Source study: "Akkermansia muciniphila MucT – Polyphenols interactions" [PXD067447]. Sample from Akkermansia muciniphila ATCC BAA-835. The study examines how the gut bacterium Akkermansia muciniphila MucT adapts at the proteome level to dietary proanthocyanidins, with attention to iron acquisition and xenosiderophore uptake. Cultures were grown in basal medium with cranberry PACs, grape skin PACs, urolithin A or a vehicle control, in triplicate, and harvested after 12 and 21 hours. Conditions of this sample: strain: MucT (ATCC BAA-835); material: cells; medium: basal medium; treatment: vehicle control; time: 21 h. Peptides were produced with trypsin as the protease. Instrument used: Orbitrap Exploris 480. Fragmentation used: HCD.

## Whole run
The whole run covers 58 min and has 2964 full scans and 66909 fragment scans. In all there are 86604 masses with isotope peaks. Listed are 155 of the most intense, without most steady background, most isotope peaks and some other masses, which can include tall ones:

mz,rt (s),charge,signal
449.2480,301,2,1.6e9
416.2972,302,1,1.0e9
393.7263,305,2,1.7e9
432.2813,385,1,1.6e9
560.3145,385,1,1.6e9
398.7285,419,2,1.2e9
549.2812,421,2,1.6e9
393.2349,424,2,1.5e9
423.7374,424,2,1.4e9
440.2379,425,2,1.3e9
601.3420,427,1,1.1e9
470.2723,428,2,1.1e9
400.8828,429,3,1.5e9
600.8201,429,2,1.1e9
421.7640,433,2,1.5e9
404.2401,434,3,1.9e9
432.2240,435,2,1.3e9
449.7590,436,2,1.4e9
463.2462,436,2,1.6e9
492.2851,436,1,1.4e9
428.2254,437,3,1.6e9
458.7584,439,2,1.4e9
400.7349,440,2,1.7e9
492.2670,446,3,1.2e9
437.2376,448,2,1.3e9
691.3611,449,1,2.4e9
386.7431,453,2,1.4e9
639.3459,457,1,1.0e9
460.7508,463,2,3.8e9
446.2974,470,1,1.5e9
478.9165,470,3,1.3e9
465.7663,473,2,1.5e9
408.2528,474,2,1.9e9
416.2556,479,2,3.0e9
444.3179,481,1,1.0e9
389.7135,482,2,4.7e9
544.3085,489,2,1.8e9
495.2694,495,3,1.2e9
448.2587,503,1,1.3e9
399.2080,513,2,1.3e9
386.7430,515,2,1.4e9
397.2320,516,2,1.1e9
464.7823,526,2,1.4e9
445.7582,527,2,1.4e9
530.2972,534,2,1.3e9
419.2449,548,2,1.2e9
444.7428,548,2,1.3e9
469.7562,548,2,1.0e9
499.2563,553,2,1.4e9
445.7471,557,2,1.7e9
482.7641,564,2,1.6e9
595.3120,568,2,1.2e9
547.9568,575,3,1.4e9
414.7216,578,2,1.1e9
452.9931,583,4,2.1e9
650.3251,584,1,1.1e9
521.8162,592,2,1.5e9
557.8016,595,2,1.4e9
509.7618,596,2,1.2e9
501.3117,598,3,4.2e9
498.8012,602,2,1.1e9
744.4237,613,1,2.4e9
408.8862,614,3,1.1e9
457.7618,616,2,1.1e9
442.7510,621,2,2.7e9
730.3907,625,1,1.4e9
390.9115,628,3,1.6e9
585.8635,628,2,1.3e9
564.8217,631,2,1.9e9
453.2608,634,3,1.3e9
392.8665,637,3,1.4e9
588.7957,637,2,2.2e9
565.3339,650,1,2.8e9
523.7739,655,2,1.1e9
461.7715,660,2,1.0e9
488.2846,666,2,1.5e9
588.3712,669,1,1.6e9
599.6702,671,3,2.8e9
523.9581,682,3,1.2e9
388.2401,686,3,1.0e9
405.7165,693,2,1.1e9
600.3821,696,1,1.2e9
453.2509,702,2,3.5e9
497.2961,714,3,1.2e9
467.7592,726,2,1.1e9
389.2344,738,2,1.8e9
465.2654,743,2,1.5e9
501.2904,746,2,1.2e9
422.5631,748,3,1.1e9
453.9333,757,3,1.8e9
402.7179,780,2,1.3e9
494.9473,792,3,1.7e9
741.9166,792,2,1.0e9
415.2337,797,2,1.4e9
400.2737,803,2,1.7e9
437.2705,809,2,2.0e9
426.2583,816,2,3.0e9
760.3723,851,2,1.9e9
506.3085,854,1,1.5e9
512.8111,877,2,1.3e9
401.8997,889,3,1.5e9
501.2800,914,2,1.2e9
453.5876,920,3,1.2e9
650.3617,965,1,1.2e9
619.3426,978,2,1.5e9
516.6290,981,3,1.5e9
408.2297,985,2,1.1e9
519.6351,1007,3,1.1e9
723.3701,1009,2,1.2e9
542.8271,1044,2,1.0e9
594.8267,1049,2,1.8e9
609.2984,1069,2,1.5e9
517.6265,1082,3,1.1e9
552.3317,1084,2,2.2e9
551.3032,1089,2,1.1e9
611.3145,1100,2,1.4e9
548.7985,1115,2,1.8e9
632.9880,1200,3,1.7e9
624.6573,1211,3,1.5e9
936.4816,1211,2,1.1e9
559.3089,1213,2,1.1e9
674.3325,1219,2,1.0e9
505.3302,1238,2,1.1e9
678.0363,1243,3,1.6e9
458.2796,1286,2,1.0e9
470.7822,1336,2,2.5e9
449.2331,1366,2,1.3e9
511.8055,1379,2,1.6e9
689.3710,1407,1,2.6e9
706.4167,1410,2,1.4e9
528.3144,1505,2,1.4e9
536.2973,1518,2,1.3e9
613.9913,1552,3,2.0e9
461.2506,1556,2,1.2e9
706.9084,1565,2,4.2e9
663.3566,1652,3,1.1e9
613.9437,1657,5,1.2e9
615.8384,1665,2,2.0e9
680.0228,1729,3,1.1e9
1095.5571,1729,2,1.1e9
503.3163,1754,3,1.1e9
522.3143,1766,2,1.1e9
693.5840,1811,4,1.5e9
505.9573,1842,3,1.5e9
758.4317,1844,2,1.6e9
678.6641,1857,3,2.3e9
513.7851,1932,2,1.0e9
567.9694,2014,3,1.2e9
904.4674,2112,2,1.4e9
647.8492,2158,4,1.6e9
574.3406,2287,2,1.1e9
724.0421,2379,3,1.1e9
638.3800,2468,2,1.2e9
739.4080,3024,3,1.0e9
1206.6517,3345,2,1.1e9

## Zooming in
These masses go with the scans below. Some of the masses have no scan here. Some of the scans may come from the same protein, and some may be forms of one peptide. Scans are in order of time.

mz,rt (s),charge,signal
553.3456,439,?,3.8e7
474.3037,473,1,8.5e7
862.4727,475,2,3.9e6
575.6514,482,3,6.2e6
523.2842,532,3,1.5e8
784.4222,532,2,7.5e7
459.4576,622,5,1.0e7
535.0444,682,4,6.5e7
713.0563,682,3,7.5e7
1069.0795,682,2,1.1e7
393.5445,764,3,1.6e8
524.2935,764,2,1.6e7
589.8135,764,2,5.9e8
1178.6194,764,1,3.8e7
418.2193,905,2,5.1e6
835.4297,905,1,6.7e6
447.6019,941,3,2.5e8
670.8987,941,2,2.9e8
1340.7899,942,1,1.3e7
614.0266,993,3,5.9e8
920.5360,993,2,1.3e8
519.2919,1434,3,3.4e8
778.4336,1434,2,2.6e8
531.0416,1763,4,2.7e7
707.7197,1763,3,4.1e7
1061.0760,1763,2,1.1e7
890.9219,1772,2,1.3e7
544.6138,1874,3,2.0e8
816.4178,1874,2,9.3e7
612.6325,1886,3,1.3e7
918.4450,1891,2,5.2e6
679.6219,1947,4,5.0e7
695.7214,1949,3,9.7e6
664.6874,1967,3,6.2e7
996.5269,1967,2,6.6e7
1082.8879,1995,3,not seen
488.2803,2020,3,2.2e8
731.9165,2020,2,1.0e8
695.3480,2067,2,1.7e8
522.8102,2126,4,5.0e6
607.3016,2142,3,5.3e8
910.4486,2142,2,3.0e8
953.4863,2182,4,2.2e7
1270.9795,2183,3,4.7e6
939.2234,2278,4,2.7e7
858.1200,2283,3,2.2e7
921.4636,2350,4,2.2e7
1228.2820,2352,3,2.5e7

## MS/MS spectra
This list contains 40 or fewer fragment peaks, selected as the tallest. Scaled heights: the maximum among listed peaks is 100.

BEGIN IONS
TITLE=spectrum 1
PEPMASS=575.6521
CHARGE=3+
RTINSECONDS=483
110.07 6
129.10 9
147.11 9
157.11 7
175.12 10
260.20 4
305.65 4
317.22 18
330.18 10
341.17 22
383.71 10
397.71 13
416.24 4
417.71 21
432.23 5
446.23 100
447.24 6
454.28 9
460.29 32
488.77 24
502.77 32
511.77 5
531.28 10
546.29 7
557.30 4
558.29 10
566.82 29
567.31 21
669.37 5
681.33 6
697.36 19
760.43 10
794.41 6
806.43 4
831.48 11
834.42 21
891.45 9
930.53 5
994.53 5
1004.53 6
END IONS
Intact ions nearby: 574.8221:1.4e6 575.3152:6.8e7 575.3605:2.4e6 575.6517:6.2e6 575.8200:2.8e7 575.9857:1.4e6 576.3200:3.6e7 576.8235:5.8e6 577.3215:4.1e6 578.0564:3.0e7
Best match: RMGHAGAIVAGGKGTAAAK with an M+1 precursor
Posterior probability: 90%
Ions assigned: 147.11: y1 +K, 760.43: y9, 831.48: y10 +A, 416.24: y10^2, 930.53: y11 +V, 305.65: b6^2, 681.33: b7 +A, 341.17: b7^2, 794.41: b8 +I, 397.71: b8^2, 447.24: b9^2 +V, 129.10: y1-H2O, 502.77: b11-NH3^2, 110.07: Imm-H

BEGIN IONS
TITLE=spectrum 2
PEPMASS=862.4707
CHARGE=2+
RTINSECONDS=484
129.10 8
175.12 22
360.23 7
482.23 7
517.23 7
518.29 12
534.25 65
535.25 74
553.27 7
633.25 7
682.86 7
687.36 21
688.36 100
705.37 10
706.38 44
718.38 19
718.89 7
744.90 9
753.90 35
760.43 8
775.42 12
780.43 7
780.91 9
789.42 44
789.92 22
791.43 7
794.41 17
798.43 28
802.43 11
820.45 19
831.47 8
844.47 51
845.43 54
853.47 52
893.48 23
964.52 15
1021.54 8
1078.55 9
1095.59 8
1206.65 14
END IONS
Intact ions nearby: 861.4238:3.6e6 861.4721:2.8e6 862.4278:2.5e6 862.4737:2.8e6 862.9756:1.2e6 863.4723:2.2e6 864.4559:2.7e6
Best match: RMGHAGAIVAGGKGTAAAK
Posterior probability: 99%
Ions assigned: 360.23: y4, 518.29: y6 +GT, 760.43: y9 +GGK, 831.47: y10 +A, 718.89: y17^2, 482.23: b4, 553.27: b5 +A, 794.41: b8 +GAI, 893.48: b9 +V, 964.52: b10 +A, 1021.54: b11 +G, 1078.55: b12 +G, 1206.65: b13 +K, 682.86: b15^2 +GT, 718.38: b16^2 +A, 753.90: b17^2 +A, 789.42: b18^2 +A, 129.10: y1-H2O, 775.42: y18-H2O^2, 535.25: b5-H2O, 744.90: b17-H2O^2, 780.91: b18-NH3^2, 853.47: parent-H2O^2

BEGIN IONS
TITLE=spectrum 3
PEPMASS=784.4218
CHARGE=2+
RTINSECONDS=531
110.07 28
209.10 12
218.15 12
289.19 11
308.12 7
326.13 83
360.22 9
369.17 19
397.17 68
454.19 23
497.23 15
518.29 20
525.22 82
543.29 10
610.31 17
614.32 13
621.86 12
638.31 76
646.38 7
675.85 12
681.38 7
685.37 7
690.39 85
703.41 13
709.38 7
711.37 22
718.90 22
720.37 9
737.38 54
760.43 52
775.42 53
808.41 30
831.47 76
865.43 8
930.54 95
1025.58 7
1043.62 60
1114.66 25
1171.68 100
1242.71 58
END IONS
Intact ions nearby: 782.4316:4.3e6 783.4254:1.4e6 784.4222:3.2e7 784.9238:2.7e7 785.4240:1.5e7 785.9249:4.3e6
Relative to scan 2, this peptide measures about 156.10 Da lighter. The peaks in common include scan 2's y4, y6, y9, y10 and y17^2. Shifted by that mass: that scan's b4 to 326.13 (b3 here), b5 to 397.17 (b4 here), b8 to 638.31 (b7 here), b9 to 737.38 (b8 here), b10 to 808.41 (b9 here).
Best match: MGHAGAIVAGGKGTAAAK
Posterior probability: 99%
Ions assigned: 218.15: y2 +AK, 289.19: y3 +A, 360.22: y4 +A, 518.29: y6 +GT, 646.38: y7 +K, 703.41: y8 +G, 760.43: y9 +G, 831.47: y10 +A, 930.54: y11 +V, 1043.62: y12 +I, 1114.66: y13 +A, 1171.68: y14 +G, 1242.71: y15 +A, 621.86: y15^2, 690.39: y16^2 +H, 718.90: y17^2 +G, 326.13: b3 +MGH, 397.17: b4 +A, 454.19: b5 +G, 525.22: b6 +A, 638.31: b7 +I, 737.38: b8 +V, 808.41: b9 +A, 865.43: b10 +G, 675.85: b16^2, 711.37: b17^2 +A, 681.38: y16-H2O^2, 308.12: b3-H2O, 369.17: a4, 497.23: a6, 610.31: a7, 709.38: a8, 775.42: parent-H2O^2, 209.10: int(HA), 110.07: Imm-H

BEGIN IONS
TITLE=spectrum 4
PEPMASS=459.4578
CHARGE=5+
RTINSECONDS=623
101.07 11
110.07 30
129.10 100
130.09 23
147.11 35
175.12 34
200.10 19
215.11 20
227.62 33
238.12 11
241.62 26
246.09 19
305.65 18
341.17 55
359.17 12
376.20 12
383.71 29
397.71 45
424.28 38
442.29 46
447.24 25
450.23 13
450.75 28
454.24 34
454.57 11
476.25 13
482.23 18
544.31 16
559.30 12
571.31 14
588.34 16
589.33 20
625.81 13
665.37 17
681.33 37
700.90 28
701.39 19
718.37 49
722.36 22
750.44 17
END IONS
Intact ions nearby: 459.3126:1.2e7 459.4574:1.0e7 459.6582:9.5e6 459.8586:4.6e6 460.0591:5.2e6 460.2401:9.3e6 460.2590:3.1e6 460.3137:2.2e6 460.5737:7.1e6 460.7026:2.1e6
Best match: RMGHAGAIVAGGKGTAAAKQEALK
Posterior probability: 90%
Ions assigned: 147.11: y1 +K, 588.34: y5, 544.31: y11^2, 665.37: y14^2 +GGK, 700.90: y15^2 +A, 750.44: y16^2 +V, 482.23: b4, 241.62: b4^2, 305.65: b6^2 +AG, 681.33: b7 +A, 341.17: b7^2, 397.71: b8^2 +I, 447.24: b9^2 +V, 718.37: b16^2, 129.10: y1-H2O, 130.09: y1-NH3, 571.31: y5-NH3, 454.24: a4, 200.10: int(AGA), 101.07: Imm-Q, 110.07: Imm-H

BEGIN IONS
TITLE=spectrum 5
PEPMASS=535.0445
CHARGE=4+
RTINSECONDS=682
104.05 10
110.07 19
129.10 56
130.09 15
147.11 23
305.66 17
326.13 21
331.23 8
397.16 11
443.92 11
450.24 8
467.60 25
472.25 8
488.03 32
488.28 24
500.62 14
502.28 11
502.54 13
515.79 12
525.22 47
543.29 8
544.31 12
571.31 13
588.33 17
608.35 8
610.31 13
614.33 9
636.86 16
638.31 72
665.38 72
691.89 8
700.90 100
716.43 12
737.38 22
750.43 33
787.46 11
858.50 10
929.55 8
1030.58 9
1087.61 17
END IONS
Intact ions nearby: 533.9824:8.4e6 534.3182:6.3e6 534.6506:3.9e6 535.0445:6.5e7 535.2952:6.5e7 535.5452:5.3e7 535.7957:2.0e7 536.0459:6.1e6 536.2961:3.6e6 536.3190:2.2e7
Relative to scan 4, the neutral mass is about 156.10 Da lighter. The peaks in common include that scan's y1, y5, y11^2, y14^2, y15^2 and y16^2. Moved by the same mass: that scan's b4 to 326.13 (b3 here), b7 to 525.22 (b6 here).
Best match: MGHAGAIVAGGKGTAAAKQEALK
Posterior probability: 99%
Ions assigned: 147.11: y1 +K, 331.23: y3 +AL, 588.33: y5 +QE, 716.43: y6 +K, 787.46: y7 +A, 858.50: y8 +A, 929.55: y9 +A, 1030.58: y10 +T, 1087.61: y11 +G, 544.31: y11^2, 608.35: y12^2 +K, 636.86: y13^2 +G, 665.38: y14^2 +G, 443.92: y14^3, 700.90: y15^2 +A, 467.60: y15^3, 750.43: y16^2 +V, 500.62: y16^3, 488.03: y21^4, 502.28: y22^4 +G, 326.13: b3 +MGH, 397.16: b4 +A, 525.22: b6 +GA, 638.31: b7 +I, 737.38: b8 +V, 129.10: y1-H2O, 130.09: y1-NH3, 571.31: y5-NH3, 691.89: y15-H2O^2, 610.31: a7, 104.05: Imm-M, 110.07: Imm-H, 488.28: y21^4 13C, 502.54: y22^4 13C

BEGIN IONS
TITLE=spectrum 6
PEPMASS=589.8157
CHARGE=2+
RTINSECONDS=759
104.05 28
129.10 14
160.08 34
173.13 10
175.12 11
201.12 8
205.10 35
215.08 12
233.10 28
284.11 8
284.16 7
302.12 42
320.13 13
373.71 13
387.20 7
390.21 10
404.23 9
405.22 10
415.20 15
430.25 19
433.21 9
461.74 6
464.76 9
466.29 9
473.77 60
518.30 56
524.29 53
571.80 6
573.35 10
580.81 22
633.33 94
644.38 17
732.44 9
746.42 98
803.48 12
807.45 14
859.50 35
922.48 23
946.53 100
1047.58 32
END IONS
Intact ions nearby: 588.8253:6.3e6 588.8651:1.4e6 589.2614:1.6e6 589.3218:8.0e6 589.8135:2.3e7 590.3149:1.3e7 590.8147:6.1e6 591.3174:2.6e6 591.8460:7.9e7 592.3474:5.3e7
Best match: MTSLIDKNTR
Posterior probability: 99%
Ions assigned: 175.12: y1 +R, 390.21: y3 +NT, 518.30: y4 +K, 633.33: y5 +D, 746.42: y6 +I, 373.71: y6^2, 859.50: y7 +L, 430.25: y7^2, 946.53: y8 +S, 473.77: y8^2, 1047.58: y9 +T, 524.29: y9^2, 233.10: b2 +MT, 320.13: b3 +S, 433.21: b4 +L, 464.76: y8-H2O^2, 215.08: b2-H2O, 302.12: b3-H2O, 415.20: b4-H2O, 205.10: a2, 405.22: a4, 580.81: parent-H2O^2, 173.13: int(SL-CO), 201.12: int(SL), 104.05: Imm-M

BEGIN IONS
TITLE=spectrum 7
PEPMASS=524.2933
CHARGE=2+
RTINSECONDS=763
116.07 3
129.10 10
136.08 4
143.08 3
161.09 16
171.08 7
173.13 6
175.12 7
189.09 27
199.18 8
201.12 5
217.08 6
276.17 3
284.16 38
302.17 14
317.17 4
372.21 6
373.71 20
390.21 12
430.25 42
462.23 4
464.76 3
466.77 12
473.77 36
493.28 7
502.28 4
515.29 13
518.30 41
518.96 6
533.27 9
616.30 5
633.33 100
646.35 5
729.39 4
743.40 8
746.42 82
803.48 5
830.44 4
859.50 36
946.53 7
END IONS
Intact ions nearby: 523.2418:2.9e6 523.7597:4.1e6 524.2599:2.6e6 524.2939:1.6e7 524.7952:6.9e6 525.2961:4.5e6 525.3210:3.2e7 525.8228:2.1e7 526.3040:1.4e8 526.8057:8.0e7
Against scan 6, this peptide measures about 131.04 Da lighter. Recurring here: scan 6's y4, y5, y6, y6^2, y7, y7^2, y8 and y8^2. Moved by the same mass: scan 6's b3 to 189.09 (b2 here), b4 to 302.17 (b3 here).
Best match: TSLIDKNTR
Posterior probability: 99%
Ions assigned: 175.12: y1 +R, 276.17: y2 +T, 390.21: y3 +N, 518.30: y4 +K, 633.33: y5 +D, 317.17: y5^2, 746.42: y6 +I, 373.71: y6^2, 859.50: y7 +L, 430.25: y7^2, 946.53: y8 +S, 473.77: y8^2, 189.09: b2 +TS, 302.17: b3 +L, 616.30: y5-NH3, 729.39: y6-NH3, 464.76: y8-H2O^2, 171.08: b2-H2O, 284.16: b3-H2O, 161.09: a2, 515.29: parent-H2O^2, 173.13: int(SL-CO), 201.12: int(SL)
Looks chimeric with: TDSPLASEAR, charge 2, m/z 523.76; its peaks: 217.08: b2, 462.23: y4, 533.27: y5, 646.35: y6, 743.40: y7, 830.44: y8

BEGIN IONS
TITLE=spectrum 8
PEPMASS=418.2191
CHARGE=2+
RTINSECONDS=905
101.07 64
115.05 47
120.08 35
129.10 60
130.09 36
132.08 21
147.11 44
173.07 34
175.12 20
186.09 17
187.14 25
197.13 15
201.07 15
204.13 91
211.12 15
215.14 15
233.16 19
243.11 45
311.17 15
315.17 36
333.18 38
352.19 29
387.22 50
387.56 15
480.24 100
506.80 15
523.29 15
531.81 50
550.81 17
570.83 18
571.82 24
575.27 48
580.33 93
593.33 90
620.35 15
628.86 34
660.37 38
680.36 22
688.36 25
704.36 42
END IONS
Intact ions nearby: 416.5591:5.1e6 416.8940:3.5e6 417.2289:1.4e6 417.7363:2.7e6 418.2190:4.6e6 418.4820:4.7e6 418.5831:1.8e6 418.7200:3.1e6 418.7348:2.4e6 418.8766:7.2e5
Best match: GGQLFEGK
Posterior probability: 99%
Ions assigned: 147.11: y1 +K, 204.13: y2 +G, 333.18: y3 +E, 480.24: y4 +F, 593.33: y5 +L, 115.05: b2 +GG, 243.11: b3 +Q, 129.10: y1-H2O, 130.09: y1-NH3, 315.17: y3-H2O, 704.36: y6-NH3, 352.19: y6-H2O^2, 186.09: int(GQ), 101.07: Imm-Q, 120.08: Imm-F

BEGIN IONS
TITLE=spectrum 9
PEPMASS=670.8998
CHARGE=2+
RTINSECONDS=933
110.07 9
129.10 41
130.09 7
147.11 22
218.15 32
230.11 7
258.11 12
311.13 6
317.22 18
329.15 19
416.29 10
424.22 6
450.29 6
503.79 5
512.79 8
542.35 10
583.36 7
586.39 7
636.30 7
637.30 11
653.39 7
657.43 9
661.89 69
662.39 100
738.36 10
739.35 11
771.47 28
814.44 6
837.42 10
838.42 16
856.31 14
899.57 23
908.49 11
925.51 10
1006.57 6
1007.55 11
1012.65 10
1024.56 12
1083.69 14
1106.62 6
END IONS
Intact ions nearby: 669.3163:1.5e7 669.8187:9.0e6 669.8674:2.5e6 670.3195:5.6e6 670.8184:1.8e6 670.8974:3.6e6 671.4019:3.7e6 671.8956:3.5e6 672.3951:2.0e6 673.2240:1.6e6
Best match: QEALKNAGIVVAK
Posterior probability: 99%
Ions assigned: 147.11: y1 +K, 218.15: y2 +A, 317.22: y3 +V, 416.29: y4 +V, 586.39: y6 +GI, 657.43: y7 +A, 771.47: y8 +N, 899.57: y9 +K, 450.29: y9^2, 1012.65: y10 +L, 1083.69: y11 +A, 542.35: y11^2, 258.11: b2 +QE, 329.15: b3 +A, 925.51: b9, 512.79: b10^2 +V, 129.10: y1-H2O, 130.09: y1-NH3, 311.13: b3-H2O, 424.22: b4-H2O, 908.49: b9-NH3, 1006.57: b10-H2O, 1007.55: b10-NH3, 503.79: b10-H2O^2, 1106.62: b11-NH3, 230.11: a2, 661.89: parent-H2O^2, 662.39: parent-NH3^2

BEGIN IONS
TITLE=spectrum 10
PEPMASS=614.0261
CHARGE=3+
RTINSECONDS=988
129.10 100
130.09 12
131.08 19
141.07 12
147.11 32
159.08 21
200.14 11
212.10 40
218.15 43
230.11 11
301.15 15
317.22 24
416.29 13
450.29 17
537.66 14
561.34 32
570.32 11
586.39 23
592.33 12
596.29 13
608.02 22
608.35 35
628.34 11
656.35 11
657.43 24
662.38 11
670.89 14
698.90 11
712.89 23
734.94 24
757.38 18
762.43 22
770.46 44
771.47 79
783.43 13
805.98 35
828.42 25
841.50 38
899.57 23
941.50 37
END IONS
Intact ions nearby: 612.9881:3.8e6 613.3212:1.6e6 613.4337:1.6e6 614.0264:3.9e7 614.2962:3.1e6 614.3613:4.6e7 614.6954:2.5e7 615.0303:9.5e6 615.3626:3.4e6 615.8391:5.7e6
Against scan 9, the neutral mass is about 499.27 Da heavier. The peaks in common include that scan's y2, y3, y4, y6, y7, y8, y9 and y9^2. Shifted by that mass, divided by the ion's charge: that scan's b2 to 757.38 (b8 here), b3 to 828.42 (b9 here), b10^2 to 762.43 (b16^2 here).
Best match: GTAAAKQEALKNAGIVVAK
Posterior probability: 99%
Ions assigned: 147.11: y1 +K, 218.15: y2 +A, 317.22: y3 +V, 416.29: y4 +V, 586.39: y6 +GI, 657.43: y7 +A, 771.47: y8 +N, 899.57: y9 +K, 450.29: y9^2, 670.89: y13^2, 734.94: y14^2 +K, 770.46: y15^2 +A, 805.98: y16^2 +A, 537.66: y16^3, 841.50: y17^2 +A, 561.34: y17^3, 159.08: b2 +GT, 230.11: b3 +A, 301.15: b4 +A, 628.34: b7 +AKQ, 757.38: b8 +E, 828.42: b9 +A, 941.50: b10 +L, 592.33: b12^2 +KN, 656.35: b14^2 +AG, 712.89: b15^2 +I, 762.43: b16^2 +V, 129.10: y1-H2O, 130.09: y1-NH3, 200.14: y2-H2O, 662.38: y13-NH3^2, 141.07: b2-H2O, 212.10: b3-H2O, 131.08: a2, 608.02: parent-H2O^3, 608.35: parent-NH3^3

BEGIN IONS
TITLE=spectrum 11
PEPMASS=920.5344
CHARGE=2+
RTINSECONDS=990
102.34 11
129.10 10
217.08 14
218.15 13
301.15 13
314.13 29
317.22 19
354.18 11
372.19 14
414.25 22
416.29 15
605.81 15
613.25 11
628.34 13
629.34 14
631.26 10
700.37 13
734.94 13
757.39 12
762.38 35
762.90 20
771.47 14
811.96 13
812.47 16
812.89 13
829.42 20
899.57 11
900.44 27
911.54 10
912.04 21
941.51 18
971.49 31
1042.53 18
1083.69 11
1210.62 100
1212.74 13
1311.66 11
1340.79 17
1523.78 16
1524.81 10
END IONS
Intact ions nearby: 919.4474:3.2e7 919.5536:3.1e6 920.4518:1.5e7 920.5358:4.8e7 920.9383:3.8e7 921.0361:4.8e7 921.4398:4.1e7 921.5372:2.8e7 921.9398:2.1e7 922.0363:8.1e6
Same neutral mass as scan 10, in a different charge state and at about the same time. Recurring here: scan 10's b8, b10, y2, y3, y4, y8, y9 and y14^2.
Best match: GTAAAKQEALKNAGIVVAK
Posterior probability: 99%
Ions assigned: 218.15: y2 +AK, 317.22: y3 +V, 416.29: y4 +V, 771.47: y8, 899.57: y9 +K, 1083.69: y11 +AL, 1212.74: y12 +E, 1340.79: y13 +Q, 734.94: y14^2 +K, 301.15: b4, 372.19: b5 +A, 628.34: b7 +KQ, 757.39: b8 +E, 941.51: b10 +AL, 811.96: b17^2, 129.10: y1-H2O, 354.18: b5-H2O, 911.54: parent-H2O^2, 812.47: b17^2 13C, 912.04: parent-H2O^2 13C
Looks chimeric with: SETPDTPAAAAEASQPAAR, charge 2, m/z 920.94; its peaks: 217.08: b2, 414.25: y4, 629.34: y6, 631.26: b6, 700.37: y7, 829.42: y8, 971.49: y10, 1042.53: y11, 1210.62: y13, 1311.66: y14

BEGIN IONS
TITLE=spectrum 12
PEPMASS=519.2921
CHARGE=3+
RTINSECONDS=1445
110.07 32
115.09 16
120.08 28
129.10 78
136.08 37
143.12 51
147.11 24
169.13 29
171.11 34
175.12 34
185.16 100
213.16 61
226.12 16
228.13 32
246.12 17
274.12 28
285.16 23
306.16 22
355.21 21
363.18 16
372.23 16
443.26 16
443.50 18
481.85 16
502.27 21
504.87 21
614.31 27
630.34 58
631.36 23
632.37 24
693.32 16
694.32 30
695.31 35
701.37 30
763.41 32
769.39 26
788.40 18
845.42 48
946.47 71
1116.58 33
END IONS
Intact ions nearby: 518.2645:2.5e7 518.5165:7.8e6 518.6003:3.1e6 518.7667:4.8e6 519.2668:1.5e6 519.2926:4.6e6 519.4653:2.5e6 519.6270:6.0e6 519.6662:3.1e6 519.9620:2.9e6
Best match: LVVQGITGSAGAFHAK
Posterior probability: 99%
Ions assigned: 147.11: y1 +K, 355.21: y3 +HA, 502.27: y4 +F, 630.34: y6 +GA, 701.37: y7 +A, 788.40: y8 +S, 845.42: y9 +G, 946.47: y10 +T, 1116.58: y12 +GI, 213.16: b2 +LV, 129.10: y1-H2O, 614.31: y13-NH3^2, 185.16: a2, 143.12: int(GI-CO), 171.11: int(GI), 228.13: int(VQ), 110.07: Imm-H, 120.08: Imm-F

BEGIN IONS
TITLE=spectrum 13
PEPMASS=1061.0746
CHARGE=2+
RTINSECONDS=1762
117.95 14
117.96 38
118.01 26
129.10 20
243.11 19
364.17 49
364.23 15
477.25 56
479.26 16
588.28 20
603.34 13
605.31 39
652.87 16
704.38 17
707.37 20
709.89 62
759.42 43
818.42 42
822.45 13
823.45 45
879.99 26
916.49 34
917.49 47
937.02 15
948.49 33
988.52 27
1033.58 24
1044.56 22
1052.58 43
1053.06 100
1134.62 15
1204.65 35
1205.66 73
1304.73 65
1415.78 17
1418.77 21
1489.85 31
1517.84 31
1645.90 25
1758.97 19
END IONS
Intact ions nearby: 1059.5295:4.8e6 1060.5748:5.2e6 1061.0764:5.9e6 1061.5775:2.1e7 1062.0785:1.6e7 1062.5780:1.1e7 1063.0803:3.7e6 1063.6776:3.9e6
Best match: GGQLFEGKVPVFDTVAEAKK with an M+1 precursor
Posterior probability: 35%
Ions assigned: 1204.65: y11, 243.11: b3 +GGQ, 916.49: b9, 129.10: y1-H2O, 917.49: b9 13C, 1205.66: y11 13C

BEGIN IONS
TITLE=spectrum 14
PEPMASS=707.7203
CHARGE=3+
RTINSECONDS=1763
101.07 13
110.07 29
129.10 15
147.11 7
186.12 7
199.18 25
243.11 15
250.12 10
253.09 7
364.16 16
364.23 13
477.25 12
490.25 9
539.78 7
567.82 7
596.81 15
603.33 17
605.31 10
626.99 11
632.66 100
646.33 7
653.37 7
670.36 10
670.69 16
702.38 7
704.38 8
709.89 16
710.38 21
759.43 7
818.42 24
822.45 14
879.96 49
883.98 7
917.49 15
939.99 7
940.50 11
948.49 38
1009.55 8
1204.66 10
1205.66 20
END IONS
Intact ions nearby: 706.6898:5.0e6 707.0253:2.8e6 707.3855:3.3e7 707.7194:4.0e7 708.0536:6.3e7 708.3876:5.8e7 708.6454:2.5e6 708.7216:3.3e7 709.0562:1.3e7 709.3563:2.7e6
Best match: GGQLFEGKVPVFDTVAEAKK with an M+1 precursor
Posterior probability: 60%
Runners-up: VVAVEPFSSPVLTQGTAGPHK 10%
Ions assigned for the leading candidate: 147.11: y1 +K, 1204.66: y11, 243.11: b3 +GGQ, 129.10: y1-H2O, 101.07: Imm-Q, 1205.66: y11 13C

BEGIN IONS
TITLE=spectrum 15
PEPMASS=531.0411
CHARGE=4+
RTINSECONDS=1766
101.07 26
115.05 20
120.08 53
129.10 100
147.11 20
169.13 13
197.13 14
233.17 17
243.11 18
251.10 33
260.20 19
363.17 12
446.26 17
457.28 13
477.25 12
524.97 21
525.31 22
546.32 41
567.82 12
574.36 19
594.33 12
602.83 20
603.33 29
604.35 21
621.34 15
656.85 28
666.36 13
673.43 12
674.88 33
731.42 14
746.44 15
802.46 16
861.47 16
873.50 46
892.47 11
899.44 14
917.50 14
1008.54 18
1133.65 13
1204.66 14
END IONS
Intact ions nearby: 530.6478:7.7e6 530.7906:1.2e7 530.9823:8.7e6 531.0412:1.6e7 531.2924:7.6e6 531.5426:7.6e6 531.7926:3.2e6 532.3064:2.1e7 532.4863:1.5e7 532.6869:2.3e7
Best match: GGQLFEGKVPVFDTVAEAKK with an M+1 precursor
Posterior probability: 90%
Ions assigned: 147.11: y1 +K, 546.32: y5, 746.44: y7 +TV, 861.47: y8 +D, 1008.54: y9 +F, 1204.66: y11 +PV, 602.83: y11^2, 115.05: b2 +GG, 243.11: b3 +Q, 129.10: y1-H2O, 457.28: y4-H2O, 621.34: b12-H2O^2, 101.07: Imm-Q, 120.08: Imm-F, 603.33: y11^2 13C

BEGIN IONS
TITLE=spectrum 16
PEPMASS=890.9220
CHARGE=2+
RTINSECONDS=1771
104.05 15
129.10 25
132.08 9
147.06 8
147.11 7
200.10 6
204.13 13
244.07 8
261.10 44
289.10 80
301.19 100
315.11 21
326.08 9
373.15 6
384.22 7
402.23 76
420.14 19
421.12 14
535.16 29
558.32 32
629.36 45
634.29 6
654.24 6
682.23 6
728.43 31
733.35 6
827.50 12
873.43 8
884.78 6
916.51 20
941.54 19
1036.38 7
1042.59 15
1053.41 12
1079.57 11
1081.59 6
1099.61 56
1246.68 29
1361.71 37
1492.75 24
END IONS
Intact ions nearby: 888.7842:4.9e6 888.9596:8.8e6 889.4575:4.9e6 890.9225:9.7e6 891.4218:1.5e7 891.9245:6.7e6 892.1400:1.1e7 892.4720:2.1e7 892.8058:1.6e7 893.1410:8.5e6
Best match: NC(pam)MDFGTNVVAGVTPGK
Posterior probability: 75%
Ions assigned: 147.11: y1 +K, 204.13: y2 +G, 301.19: y3 +P, 402.23: y4 +T, 558.32: y6 +GV, 629.36: y7 +A, 728.43: y8 +V, 827.50: y9 +V, 941.54: y10 +N, 1042.59: y11 +T, 1099.61: y12 +G, 1246.68: y13 +F, 1361.71: y14 +D, 1492.75: y15 +M, 289.10: b2 +NC(pam), 420.14: b3 +M, 535.16: b4 +D, 682.23: b5 +F, 1053.41: b9, 129.10: y1-H2O, 384.22: y4-H2O, 1081.59: y12-H2O, 1036.38: b9-NH3, 261.10: a2, 654.24: a5, 421.12: int(C(pam)MD), 104.05: Imm-M

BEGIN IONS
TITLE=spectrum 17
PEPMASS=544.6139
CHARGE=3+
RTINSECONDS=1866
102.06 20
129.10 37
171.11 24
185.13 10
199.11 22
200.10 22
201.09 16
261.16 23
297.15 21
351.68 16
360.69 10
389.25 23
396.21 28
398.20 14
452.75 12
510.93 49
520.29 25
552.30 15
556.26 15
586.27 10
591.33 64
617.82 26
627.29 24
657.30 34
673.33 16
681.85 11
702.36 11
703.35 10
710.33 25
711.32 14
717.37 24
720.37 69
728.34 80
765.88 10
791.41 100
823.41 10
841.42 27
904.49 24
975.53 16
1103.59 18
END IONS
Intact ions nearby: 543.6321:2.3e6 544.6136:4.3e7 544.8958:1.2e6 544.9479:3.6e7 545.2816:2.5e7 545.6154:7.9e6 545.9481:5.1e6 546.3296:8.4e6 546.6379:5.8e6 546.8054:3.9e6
Best match: TPAQMGAALAEAMKNK
Posterior probability: 99%
Ions assigned: 261.16: y2 +NK, 389.25: y3 +K, 520.29: y4 +M, 591.33: y5 +A, 720.37: y6 +E, 360.69: y6^2, 791.41: y7 +A, 396.21: y7^2, 904.49: y8 +L, 452.75: y8^2, 975.53: y9 +A, 1103.59: y11 +GA, 552.30: y11^2, 617.82: y12^2 +M, 681.85: y13^2 +Q, 717.37: y14^2 +A, 765.88: y15^2 +P, 510.93: y15^3, 199.11: b2 +TP, 398.20: b4 +AQ, 586.27: b6 +MG, 657.30: b7 +A, 728.34: b8 +A, 841.42: b9 +L, 129.10: y1-H2O, 702.36: y6-H2O, 703.35: y6-NH3, 351.68: y6-H2O^2, 673.33: y13-NH3^2, 710.33: b8-H2O, 711.32: b8-NH3, 823.41: b9-H2O, 171.11: a2, 185.13: int(AL), 200.10: int(AQ), 201.09: int(AE), 297.15: int(PAQ), 556.26: int(PAQMGA), 102.06: Imm-E

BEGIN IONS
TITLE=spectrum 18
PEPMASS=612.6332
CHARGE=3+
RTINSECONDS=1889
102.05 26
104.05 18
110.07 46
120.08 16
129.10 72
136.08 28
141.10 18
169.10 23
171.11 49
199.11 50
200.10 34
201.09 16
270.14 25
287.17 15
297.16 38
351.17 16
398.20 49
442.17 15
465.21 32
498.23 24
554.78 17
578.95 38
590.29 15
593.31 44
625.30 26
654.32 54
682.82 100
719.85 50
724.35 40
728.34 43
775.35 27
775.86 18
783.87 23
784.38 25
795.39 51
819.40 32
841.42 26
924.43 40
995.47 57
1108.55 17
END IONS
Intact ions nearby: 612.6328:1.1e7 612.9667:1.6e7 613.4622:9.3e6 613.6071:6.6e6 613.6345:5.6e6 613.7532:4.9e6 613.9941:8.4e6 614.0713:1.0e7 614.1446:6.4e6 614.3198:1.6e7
Against scan 17, this peptide measures about 204.06 Da heavier. Shared peaks include that scan's b2, b4, b8 and b9. Shifted by that mass: scan 17's y2 to 465.21 (y4 here), y3 to 593.31 (y5 here), y4 to 724.35 (y6 here), y5 to 795.39 (y7 here), y6 to 924.43 (y8 here).
Best match: TPAQMGAALAEAMKNKGM(ox)
Posterior probability: 99%
Ions assigned: 351.17: y3 +KGM(ox), 465.21: y4 +N, 593.31: y5 +K, 297.16: y5^2, 724.35: y6 +M, 795.39: y7 +A, 924.43: y8 +E, 995.47: y9 +A, 498.23: y9^2, 1108.55: y10 +L, 554.78: y10^2, 590.29: y11^2 +A, 654.32: y13^2 +GA, 719.85: y14^2 +M, 783.87: y15^2 +Q, 819.40: y16^2 +A, 578.95: y17^3 +P, 199.11: b2 +TP, 270.14: b3 +A, 398.20: b4 +Q, 728.34: b8, 841.42: b9 +L, 287.17: y3-CH4SO, 775.35: y15-NH3^2, 171.11: a2, 141.10: int(PA-CO), 169.10: int(PA), 200.10: int(AQ), 201.09: int(AE), 102.05: Imm-E, 104.05: Imm-M, 784.38: y15^2 13C

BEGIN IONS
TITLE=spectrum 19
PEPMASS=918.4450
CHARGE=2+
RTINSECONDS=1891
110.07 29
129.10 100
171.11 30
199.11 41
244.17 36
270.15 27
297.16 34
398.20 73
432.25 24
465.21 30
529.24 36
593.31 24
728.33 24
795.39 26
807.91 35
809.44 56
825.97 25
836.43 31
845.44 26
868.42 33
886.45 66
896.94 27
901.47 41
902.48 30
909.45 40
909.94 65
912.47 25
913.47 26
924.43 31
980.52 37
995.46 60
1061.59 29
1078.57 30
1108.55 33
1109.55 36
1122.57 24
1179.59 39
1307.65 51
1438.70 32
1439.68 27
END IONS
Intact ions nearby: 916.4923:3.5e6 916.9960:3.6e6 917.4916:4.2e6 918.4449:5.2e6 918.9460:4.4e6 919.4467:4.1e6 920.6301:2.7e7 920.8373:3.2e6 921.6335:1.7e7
Same neutral mass as scan 18, at another charge and at about the same time. The peaks in common include that scan's b4, b8, y4, y5, y7, y8, y9 and y10.
Best match: TPAQMGAALAEAMKNKGM(ox)
Posterior probability: 95%
Ions assigned: 465.21: y4, 593.31: y5 +K, 795.39: y7 +AM, 924.43: y8 +E, 995.46: y9 +A, 1108.55: y10 +L, 1179.59: y11 +A, 1307.65: y13 +GA, 1438.70: y14 +M, 199.11: b2 +TP, 270.15: b3 +A, 398.20: b4 +Q, 529.24: b5 +M, 728.33: b8 +GAA, 912.47: b10 +LA, 171.11: a2, 886.45: parent-CH4SO^2, 909.45: parent-H2O^2, 909.94: parent-NH3^2, 297.16: int(PAQ), 1109.55: y10 13C

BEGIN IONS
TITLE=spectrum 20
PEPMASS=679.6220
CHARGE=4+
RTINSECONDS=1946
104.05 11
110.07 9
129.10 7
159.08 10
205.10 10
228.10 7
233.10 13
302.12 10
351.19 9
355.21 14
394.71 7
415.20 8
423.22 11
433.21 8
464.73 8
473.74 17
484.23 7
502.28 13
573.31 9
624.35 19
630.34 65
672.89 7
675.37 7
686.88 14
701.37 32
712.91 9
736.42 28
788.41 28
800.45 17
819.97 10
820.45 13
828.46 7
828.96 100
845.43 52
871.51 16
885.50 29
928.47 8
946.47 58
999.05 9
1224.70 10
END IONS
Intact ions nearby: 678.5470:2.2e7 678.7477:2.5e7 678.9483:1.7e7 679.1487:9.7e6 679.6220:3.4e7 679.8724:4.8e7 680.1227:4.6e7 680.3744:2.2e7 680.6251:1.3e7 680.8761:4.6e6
Against scan 12, this peptide measures about 1159.60 Da heavier. Shared peaks include scan 12's y3, y4, y6, y7, y8, y9 and y10.
Best match: MTSLIDKNTRLVVQGITGSAGAFHAK
Posterior probability: 99%
Ions assigned: 355.21: y3 +HAK, 502.28: y4 +F, 573.31: y5 +A, 630.34: y6 +G, 701.37: y7 +A, 351.19: y7^2, 788.41: y8 +S, 394.71: y8^2, 845.43: y9 +G, 423.22: y9^2, 946.47: y10 +T, 473.74: y10^2, 828.46: y24^3, 233.10: b2 +MT, 433.21: b4 +SL, 686.88: b12^2, 736.42: b13^2 +V, 800.45: b14^2 +Q, 828.96: b15^2 +G, 885.50: b16^2 +I, 624.35: b17^3 +T, 129.10: y1-H2O, 928.47: y10-H2O, 464.73: y10-H2O^2, 302.12: b3-H2O, 415.20: b4-H2O, 820.45: b15-NH3^2, 999.05: b19-H2O^2, 205.10: a2, 159.08: int(TG), 104.05: Imm-M, 110.07: Imm-H

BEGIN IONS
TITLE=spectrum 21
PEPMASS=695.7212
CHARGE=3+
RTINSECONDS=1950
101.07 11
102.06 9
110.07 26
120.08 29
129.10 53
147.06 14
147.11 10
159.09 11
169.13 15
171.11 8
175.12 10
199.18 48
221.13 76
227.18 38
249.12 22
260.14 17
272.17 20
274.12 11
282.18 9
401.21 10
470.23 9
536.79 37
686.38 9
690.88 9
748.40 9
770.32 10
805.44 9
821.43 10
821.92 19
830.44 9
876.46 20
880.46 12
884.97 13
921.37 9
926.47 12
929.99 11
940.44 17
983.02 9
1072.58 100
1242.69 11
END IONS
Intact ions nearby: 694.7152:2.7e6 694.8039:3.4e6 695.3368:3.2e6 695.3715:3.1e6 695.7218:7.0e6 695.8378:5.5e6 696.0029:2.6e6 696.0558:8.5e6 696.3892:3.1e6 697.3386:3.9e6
Best match: LIVC(pam)ITEGIPVQDMQKVK
Posterior probability: 40%
Ions assigned: 147.11: y1 +K, 748.40: y6, 876.46: y7 +Q, 1072.58: y9 +PV, 536.79: y9^2, 1242.69: y11 +GI, 880.46: y15^2, 929.99: y16^2 +V, 227.18: b2 +LI, 129.10: y1-H2O, 199.18: a2, 401.21: int(ITEG), 101.07: Imm-Q, 102.06: Imm-E

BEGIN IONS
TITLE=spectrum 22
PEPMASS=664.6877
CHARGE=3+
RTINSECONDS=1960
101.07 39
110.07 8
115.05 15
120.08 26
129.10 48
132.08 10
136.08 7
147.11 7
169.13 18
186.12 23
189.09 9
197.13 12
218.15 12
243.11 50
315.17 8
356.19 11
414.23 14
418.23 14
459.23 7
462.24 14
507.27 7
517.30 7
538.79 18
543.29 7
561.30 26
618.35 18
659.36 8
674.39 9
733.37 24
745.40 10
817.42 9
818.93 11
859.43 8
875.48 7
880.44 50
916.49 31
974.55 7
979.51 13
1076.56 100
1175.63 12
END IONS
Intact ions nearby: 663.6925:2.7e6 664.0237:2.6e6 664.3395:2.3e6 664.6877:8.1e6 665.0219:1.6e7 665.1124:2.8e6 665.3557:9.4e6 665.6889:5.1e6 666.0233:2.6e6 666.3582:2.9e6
Compared with scan 8, this peptide measures about 1156.62 Da heavier. Recurring here: that scan's b2, b3 and y1.
Best match: GGQLFEGKVPVFDTVAEAK
Posterior probability: 99%
Ions assigned: 147.11: y1 +K, 218.15: y2 +A, 418.23: y4 +AE, 517.30: y5 +V, 618.35: y6 +T, 733.37: y7 +D, 880.44: y8 +F, 979.51: y9 +V, 1076.56: y10 +P, 538.79: y10^2, 1175.63: y11 +V, 745.40: y14^2 +EGK, 818.93: y15^2 +F, 875.48: y16^2 +L, 115.05: b2 +GG, 243.11: b3 +Q, 356.19: b4 +L, 817.42: b8, 916.49: b9 +V, 507.27: b10^2 +P, 129.10: y1-H2O, 169.13: int(VP-CO), 186.12: int(GK), 197.13: int(VP), 315.17: int(EGK), 414.23: int(EGKV), 459.23: int(PVFD), 462.24: int(FEGK), 101.07: Imm-Q, 120.08: Imm-F

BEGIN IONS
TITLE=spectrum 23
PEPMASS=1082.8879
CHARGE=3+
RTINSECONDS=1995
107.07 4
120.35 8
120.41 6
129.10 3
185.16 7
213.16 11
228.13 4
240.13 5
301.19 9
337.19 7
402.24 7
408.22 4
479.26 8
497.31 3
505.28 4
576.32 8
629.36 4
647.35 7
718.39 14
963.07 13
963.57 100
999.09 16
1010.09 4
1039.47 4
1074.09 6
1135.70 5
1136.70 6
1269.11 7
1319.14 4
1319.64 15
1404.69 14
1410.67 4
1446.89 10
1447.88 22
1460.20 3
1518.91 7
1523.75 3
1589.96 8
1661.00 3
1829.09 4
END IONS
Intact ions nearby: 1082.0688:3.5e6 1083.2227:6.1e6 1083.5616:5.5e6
Best match: LVVQGITGSAGAFHAKNCMDFGTNVVAGVTPGK
Posterior probability: 60%
Ions assigned: 301.19: y3 +PGK, 402.24: y4 +T, 629.36: y7 +AGV, 1319.14: y27^2, 213.16: b2 +LV, 497.31: b5 +VQG, 129.10: y1-H2O, 185.16: a2

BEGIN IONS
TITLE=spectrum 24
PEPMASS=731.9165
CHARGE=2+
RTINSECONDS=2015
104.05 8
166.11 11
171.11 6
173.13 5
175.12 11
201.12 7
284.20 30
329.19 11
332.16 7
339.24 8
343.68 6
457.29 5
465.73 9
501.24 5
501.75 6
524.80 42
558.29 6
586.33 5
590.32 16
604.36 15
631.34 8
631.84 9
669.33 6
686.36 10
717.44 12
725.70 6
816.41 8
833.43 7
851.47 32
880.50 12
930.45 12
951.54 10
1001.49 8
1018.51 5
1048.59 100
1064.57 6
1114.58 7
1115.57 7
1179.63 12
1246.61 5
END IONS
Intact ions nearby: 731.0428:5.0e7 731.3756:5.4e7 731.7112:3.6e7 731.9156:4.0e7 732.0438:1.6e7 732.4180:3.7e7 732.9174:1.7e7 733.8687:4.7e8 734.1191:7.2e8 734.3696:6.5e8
Best match: IGIMPAYIFKPGR
Posterior probability: 99%
Ions assigned: 175.12: y1 +R, 329.19: y3 +PG, 457.29: y4 +K, 604.36: y5 +F, 717.44: y6 +I, 880.50: y7 +Y, 951.54: y8 +A, 1048.59: y9 +P, 524.80: y9^2, 1179.63: y10 +M, 590.32: y10^2, 171.11: b2 +IG, 284.20: b3 +I, 332.16: int(PAY), 104.05: Imm-M

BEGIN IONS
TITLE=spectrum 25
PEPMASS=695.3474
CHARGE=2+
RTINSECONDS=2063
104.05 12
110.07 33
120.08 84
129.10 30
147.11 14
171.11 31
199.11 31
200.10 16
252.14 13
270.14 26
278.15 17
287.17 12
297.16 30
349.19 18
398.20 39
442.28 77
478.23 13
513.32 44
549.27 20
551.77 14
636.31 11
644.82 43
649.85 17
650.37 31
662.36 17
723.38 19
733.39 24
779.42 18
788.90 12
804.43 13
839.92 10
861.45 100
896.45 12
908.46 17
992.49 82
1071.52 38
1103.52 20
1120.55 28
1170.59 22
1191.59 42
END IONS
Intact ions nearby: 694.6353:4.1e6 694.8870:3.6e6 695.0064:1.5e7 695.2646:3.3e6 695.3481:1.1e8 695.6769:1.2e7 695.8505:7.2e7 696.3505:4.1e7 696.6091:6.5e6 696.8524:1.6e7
Relative to scan 17, the neutral mass is about 242.14 Da lighter. Shared peaks include scan 17's b2 and b4. Shifted by that mass: scan 17's y3 to 147.11 (y1 here), y4 to 278.15 (y2 here), y5 to 349.19 (y3 here), y6 to 478.23 (y4 here), y7 to 549.27 (y5 here).
Best match: TPAQMGAALAEAMK
Posterior probability: 99%
Ions assigned: 147.11: y1 +K, 278.15: y2 +M, 349.19: y3 +A, 478.23: y4 +E, 549.27: y5 +A, 662.36: y6 +L, 733.39: y7 +A, 804.43: y8 +A, 861.45: y9 +G, 992.49: y10 +M, 1120.55: y11 +Q, 1191.59: y12 +A, 644.82: y13^2 +P, 199.11: b2 +TP, 270.14: b3 +A, 398.20: b4 +Q, 129.10: y1-H2O, 1103.52: y11-NH3, 551.77: y11-H2O^2, 636.31: y13-NH3^2, 252.14: b3-H2O, 171.11: a2, 200.10: int(AQ), 297.16: int(PAQ), 104.05: Imm-M

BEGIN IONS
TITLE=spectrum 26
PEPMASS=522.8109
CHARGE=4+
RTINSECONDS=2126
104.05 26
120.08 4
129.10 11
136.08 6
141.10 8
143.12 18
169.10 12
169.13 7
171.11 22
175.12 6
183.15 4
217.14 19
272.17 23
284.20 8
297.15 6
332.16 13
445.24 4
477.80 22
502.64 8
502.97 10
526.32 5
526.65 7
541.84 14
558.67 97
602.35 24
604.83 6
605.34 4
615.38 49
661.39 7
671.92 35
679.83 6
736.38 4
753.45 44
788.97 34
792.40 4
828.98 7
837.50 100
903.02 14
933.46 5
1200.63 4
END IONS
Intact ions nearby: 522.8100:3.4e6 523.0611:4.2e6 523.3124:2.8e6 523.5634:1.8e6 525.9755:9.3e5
Relative to scan 24, the neutral mass is about 625.40 Da heavier. The peaks in common include scan 24's b2, b3 and y1. Moved by the same mass, divided by the ion's charge: that scan's y9^2 to 837.50 (y15^2 here), y10^2 to 903.02 (y16^2 here).
Best match: IGIMPAYIFKPGRIGIVSR
Posterior probability: 99%
Ions assigned: 175.12: y1 +R, 477.80: y9^2, 541.84: y10^2 +K, 615.38: y11^2 +F, 671.92: y12^2 +I, 753.45: y13^2 +Y, 502.64: y13^3, 788.97: y14^2 +A, 526.32: y14^3, 837.50: y15^2 +P, 558.67: y15^3, 903.02: y16^2 +M, 602.35: y16^3, 171.11: b2 +IG, 284.20: b3 +I, 828.98: y15-NH3^2, 143.12: a2, 141.10: int(PA-CO), 169.10: int(PA), 332.16: int(PAY), 445.24: int(PAYI), 104.05: Imm-M, 120.08: Imm-F, 136.08: Imm-Y, 502.97: y13^3 13C, 526.65: y14^3 13C

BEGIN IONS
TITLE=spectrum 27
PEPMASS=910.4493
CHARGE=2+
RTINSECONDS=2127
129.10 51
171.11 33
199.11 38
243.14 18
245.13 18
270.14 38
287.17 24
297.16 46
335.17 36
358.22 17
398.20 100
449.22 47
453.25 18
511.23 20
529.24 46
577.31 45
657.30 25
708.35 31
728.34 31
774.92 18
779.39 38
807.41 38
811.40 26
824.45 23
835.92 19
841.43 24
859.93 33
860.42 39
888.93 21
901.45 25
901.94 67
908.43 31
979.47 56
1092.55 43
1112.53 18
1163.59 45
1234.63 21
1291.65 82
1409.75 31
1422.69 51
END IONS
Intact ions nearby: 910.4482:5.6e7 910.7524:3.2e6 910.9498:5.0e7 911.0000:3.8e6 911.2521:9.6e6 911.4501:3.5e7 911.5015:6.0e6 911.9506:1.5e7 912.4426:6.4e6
Against scan 19, the neutral mass is about 15.99 Da lighter. The peaks in common include that scan's b2, b3, b4, b5 and b8. Shifted by that mass: that scan's y4 to 449.22, y5 to 577.31, y7 to 779.39, y8 to 908.43, y9 to 979.47.
Best match: TPAQMGAALAEAMKNKGM
Posterior probability: 99%
Ions assigned: 335.17: y3 +KGM, 449.22: y4 +N, 577.31: y5 +K, 708.35: y6 +M, 779.39: y7 +A, 908.43: y8 +E, 979.47: y9 +A, 1092.55: y10 +L, 1163.59: y11 +A, 1234.63: y12 +A, 1291.65: y13 +G, 1422.69: y14 +M, 811.40: y16^2 +AQ, 859.93: y17^2 +P, 199.11: b2 +TP, 270.14: b3 +A, 398.20: b4 +Q, 529.24: b5 +M, 657.30: b7 +GA, 728.34: b8 +A, 841.43: b9 +L, 1112.53: b12 +AEA, 807.41: b16^2, 835.92: b17^2 +G, 511.23: b5-H2O, 171.11: a2, 901.94: parent-NH3^2, 243.14: int(KN), 297.16: int(PAQ), 860.42: y17^2 13C

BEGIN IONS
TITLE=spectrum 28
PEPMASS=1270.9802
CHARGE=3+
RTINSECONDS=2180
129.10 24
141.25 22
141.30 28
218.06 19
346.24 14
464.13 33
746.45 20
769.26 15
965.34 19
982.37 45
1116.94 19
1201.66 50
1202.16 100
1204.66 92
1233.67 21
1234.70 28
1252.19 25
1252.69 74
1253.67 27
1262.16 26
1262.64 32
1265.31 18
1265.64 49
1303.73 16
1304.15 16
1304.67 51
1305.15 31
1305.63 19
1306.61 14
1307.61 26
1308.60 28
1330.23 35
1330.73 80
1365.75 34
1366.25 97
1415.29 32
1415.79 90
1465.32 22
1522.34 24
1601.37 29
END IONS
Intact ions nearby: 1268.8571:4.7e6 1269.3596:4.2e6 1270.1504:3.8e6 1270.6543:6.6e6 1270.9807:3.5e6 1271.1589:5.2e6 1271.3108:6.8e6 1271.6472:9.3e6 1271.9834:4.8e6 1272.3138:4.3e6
Best match: NCMDFGTNVVAGVTPGKGGQLFEGKVPVFDTVAEAKK
Posterior probability: 90%
Ions assigned: 346.24: y3 +AKK, 746.45: y7, 1204.66: y11, 1303.73: y12 +V, 1201.66: y23^2, 1252.19: y24^2 +T, 1330.23: y26^2 +GV, 1365.75: y27^2 +A, 1415.29: y28^2 +V, 218.06: b2 +NC, 464.13: b4 +MD, 769.26: b7 +FGT, 982.37: b9 +NV, 1304.15: b26^2, 129.10: y1-H2O, 965.34: b9-NH3, 1265.31: parent-NH3^3, 1202.16: y23^2 13C, 1252.69: y24^2 13C, 1265.64: parent-NH3^3 13C, 1330.73: y26^2 13C, 1366.25: y27^2 13C, 1415.79: y28^2 13C

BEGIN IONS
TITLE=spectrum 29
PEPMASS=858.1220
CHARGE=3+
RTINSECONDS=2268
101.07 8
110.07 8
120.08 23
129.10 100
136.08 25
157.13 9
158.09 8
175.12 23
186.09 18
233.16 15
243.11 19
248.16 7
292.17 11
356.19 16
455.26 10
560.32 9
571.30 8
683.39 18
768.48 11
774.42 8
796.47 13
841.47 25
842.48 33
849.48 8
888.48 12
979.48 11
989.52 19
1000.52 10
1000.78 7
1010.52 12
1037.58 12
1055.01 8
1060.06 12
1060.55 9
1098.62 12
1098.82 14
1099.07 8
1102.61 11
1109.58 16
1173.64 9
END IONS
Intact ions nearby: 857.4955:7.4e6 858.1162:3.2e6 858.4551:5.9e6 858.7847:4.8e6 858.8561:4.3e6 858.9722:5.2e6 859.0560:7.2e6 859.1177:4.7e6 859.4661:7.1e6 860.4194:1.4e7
Best match: NAGIVVAKTPAQMGAALAEAMKNKGM
Posterior probability: 60%
Ions assigned: 979.48: y9, 186.09: b2 +NA, 243.11: b3 +G, 356.19: b4 +I, 455.26: b5 +V, 888.48: b19-H2O^2, 989.52: b21-H2O^2, 158.09: a2, 101.07: Imm-Q

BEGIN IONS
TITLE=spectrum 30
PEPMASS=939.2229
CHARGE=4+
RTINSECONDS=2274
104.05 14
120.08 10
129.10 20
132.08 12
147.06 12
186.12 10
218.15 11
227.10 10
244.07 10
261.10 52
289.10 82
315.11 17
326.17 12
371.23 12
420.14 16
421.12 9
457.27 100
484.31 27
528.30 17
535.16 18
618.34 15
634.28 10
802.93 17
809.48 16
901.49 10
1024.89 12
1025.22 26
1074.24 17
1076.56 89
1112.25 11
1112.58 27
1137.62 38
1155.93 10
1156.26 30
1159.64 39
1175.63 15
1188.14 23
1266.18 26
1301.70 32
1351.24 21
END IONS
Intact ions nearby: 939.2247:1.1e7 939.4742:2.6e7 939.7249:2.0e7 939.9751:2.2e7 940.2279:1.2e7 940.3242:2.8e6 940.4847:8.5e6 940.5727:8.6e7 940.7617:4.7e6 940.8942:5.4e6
Best match: NC(pam)MDFGTNVVAGVTPGKGGQLFEGKVPVFDTVAEAK
Posterior probability: 40%
Ions assigned: 218.15: y2 +AK, 618.34: y6, 1076.56: y10, 1175.63: y11 +V, 1137.62: y22^2, 1188.14: y23^2 +T, 1266.18: y25^2 +GV, 1301.70: y26^2 +A, 1351.24: y27^2 +V, 1024.89: y31^3, 1112.25: y33^3 +DF, 1155.93: y34^3 +M, 289.10: b2 +NC(pam), 420.14: b3 +M, 535.16: b4 +D, 129.10: y1-H2O, 261.10: a2, 186.12: int(GK), 421.12: int(C(pam)MD), 104.05: Imm-M, 120.08: Imm-F, 1025.22: y31^3 13C, 1112.58: y33^3 13C, 1156.26: y34^3 13C

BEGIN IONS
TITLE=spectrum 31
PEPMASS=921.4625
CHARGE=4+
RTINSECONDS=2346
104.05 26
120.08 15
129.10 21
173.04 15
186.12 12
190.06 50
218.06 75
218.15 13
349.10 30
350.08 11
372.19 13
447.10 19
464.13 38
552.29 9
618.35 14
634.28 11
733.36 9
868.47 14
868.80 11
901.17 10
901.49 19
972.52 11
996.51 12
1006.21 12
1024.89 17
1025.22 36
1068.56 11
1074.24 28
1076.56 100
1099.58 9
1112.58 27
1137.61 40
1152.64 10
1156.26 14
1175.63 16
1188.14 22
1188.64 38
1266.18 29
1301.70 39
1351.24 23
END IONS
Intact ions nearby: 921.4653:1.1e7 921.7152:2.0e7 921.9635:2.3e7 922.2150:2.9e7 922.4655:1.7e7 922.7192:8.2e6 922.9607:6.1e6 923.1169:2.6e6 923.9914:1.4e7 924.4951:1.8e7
Relative to scan 28, this peptide measures about 128.10 Da lighter. Shared peaks include scan 28's b2 and b4. Moved by the same mass, divided by the ion's charge: scan 28's y3 to 218.15 (y2 here), y7 to 618.35 (y6 here), y11 to 1076.56 (y10 here), y12 to 1175.63 (y11 here), y23^2 to 1137.61 (y22^2 here).
Best match: NCMDFGTNVVAGVTPGKGGQLFEGKVPVFDTVAEAK
Posterior probability: 90%
Ions assigned: 218.15: y2 +AK, 618.35: y6, 733.36: y7 +D, 1076.56: y10 +PVF, 1175.63: y11 +V, 996.51: y19^2, 1137.61: y22^2 +PGK, 1188.14: y23^2 +T, 1266.18: y25^2 +GV, 1301.70: y26^2 +A, 1351.24: y27^2 +V, 901.17: y27^3, 1024.89: y31^3, 218.06: b2 +NC, 349.10: b3 +M, 464.13: b4 +D, 129.10: y1-H2O, 447.10: b4-NH3, 190.06: a2, 186.12: int(GK), 350.08: int(CMD), 372.19: int(GTNV), 104.05: Imm-M, 120.08: Imm-F, 901.49: y27^3 13C, 1025.22: y31^3 13C, 1188.64: y23^2 13C

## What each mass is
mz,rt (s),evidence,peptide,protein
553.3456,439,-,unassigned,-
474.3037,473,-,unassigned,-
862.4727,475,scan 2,RMGHAGAIVAGGKGTAAAK,sucD
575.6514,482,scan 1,RMGHAGAIVAGGKGTAAAK with an M+1 precursor,sucD
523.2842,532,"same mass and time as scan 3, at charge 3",MGHAGAIVAGGKGTAAAK,sucD
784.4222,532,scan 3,MGHAGAIVAGGKGTAAAK,sucD
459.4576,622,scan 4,RMGHAGAIVAGGKGTAAAKQEALK,sucD
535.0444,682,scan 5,MGHAGAIVAGGKGTAAAKQEALK,sucD
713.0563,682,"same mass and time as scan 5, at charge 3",MGHAGAIVAGGKGTAAAKQEALK,sucD
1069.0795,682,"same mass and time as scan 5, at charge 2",MGHAGAIVAGGKGTAAAKQEALK,sucD
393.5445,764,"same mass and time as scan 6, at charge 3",MTSLIDKNTR,sucD
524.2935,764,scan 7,TSLIDKNTR,sucD
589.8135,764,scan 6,MTSLIDKNTR,sucD
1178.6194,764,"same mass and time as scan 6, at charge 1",MTSLIDKNTR,sucD
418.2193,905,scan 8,GGQLFEGK,sucD
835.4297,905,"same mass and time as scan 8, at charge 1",GGQLFEGK,sucD
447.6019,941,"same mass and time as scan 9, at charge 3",QEALKNAGIVVAK,sucD
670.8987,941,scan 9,QEALKNAGIVVAK,sucD
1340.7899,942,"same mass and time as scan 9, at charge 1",QEALKNAGIVVAK,sucD
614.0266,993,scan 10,GTAAAKQEALKNAGIVVAK,sucD
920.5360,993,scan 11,GTAAAKQEALKNAGIVVAK,sucD
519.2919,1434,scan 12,LVVQGITGSAGAFHAK,sucD
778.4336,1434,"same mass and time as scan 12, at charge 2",LVVQGITGSAGAFHAK,sucD
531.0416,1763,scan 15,GGQLFEGKVPVFDTVAEAKK with an M+1 precursor,sucD
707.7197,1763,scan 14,GGQLFEGKVPVFDTVAEAKK with an M+1 precursor (uncertain),"sucD, if the peptide is right"
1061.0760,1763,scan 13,GGQLFEGKVPVFDTVAEAKK with an M+1 precursor (only a guess),"sucD, if the peptide is right"
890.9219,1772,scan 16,NC(pam)MDFGTNVVAGVTPGK (uncertain),"sucD, if the peptide is right"
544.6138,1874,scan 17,TPAQMGAALAEAMKNK,sucD
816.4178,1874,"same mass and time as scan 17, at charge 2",TPAQMGAALAEAMKNK,sucD
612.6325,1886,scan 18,TPAQMGAALAEAMKNKGM(ox),sucD
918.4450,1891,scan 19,TPAQMGAALAEAMKNKGM(ox),sucD
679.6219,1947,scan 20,MTSLIDKNTRLVVQGITGSAGAFHAK,sucD
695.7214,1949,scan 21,LIVC(pam)ITEGIPVQDMQKVK (only a guess),"sucD, if the peptide is right"
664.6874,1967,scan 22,GGQLFEGKVPVFDTVAEAK,sucD
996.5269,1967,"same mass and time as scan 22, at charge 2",GGQLFEGKVPVFDTVAEAK,sucD
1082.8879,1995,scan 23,LVVQGITGSAGAFHAKNCMDFGTNVVAGVTPGK (uncertain),"sucD, if the peptide is right"
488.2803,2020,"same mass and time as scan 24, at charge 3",IGIMPAYIFKPGR,sucD
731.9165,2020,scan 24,IGIMPAYIFKPGR,sucD
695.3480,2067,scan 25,TPAQMGAALAEAMK,sucD
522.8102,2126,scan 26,IGIMPAYIFKPGRIGIVSR,sucD
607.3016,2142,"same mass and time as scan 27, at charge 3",TPAQMGAALAEAMKNKGM,sucD
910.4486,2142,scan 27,TPAQMGAALAEAMKNKGM,sucD
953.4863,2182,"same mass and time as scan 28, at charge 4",NCMDFGTNVVAGVTPGKGGQLFEGKVPVFDTVAEAKK,sucD
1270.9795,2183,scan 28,NCMDFGTNVVAGVTPGKGGQLFEGKVPVFDTVAEAKK,sucD
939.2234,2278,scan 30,NC(pam)MDFGTNVVAGVTPGKGGQLFEGKVPVFDTVAEAK (only a guess),"sucD, if the peptide is right"
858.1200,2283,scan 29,NAGIVVAKTPAQMGAALAEAMKNKGM (uncertain),"sucD, if the peptide is right"
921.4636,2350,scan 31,NCMDFGTNVVAGVTPGKGGQLFEGKVPVFDTVAEAK,sucD
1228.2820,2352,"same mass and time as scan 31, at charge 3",NCMDFGTNVVAGVTPGKGGQLFEGKVPVFDTVAEAK,sucD

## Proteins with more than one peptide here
- Scans 1, 2, 3, 4, 5, 6, 7, 8, 9, 10, 11, 12, 15, 17, 18, 19, 20, 22, 24, 25, 26, 27, 28 and 31: 20 peptides of Succinate--CoA ligase [ADP-forming] subunit alpha (sucD, B2UMH4). These scans cover residues 1-63, 137-155 and 246-295 of its 295 residues. Scans 13, 14, 16, 21, 23, 29 and 30 may belong here too.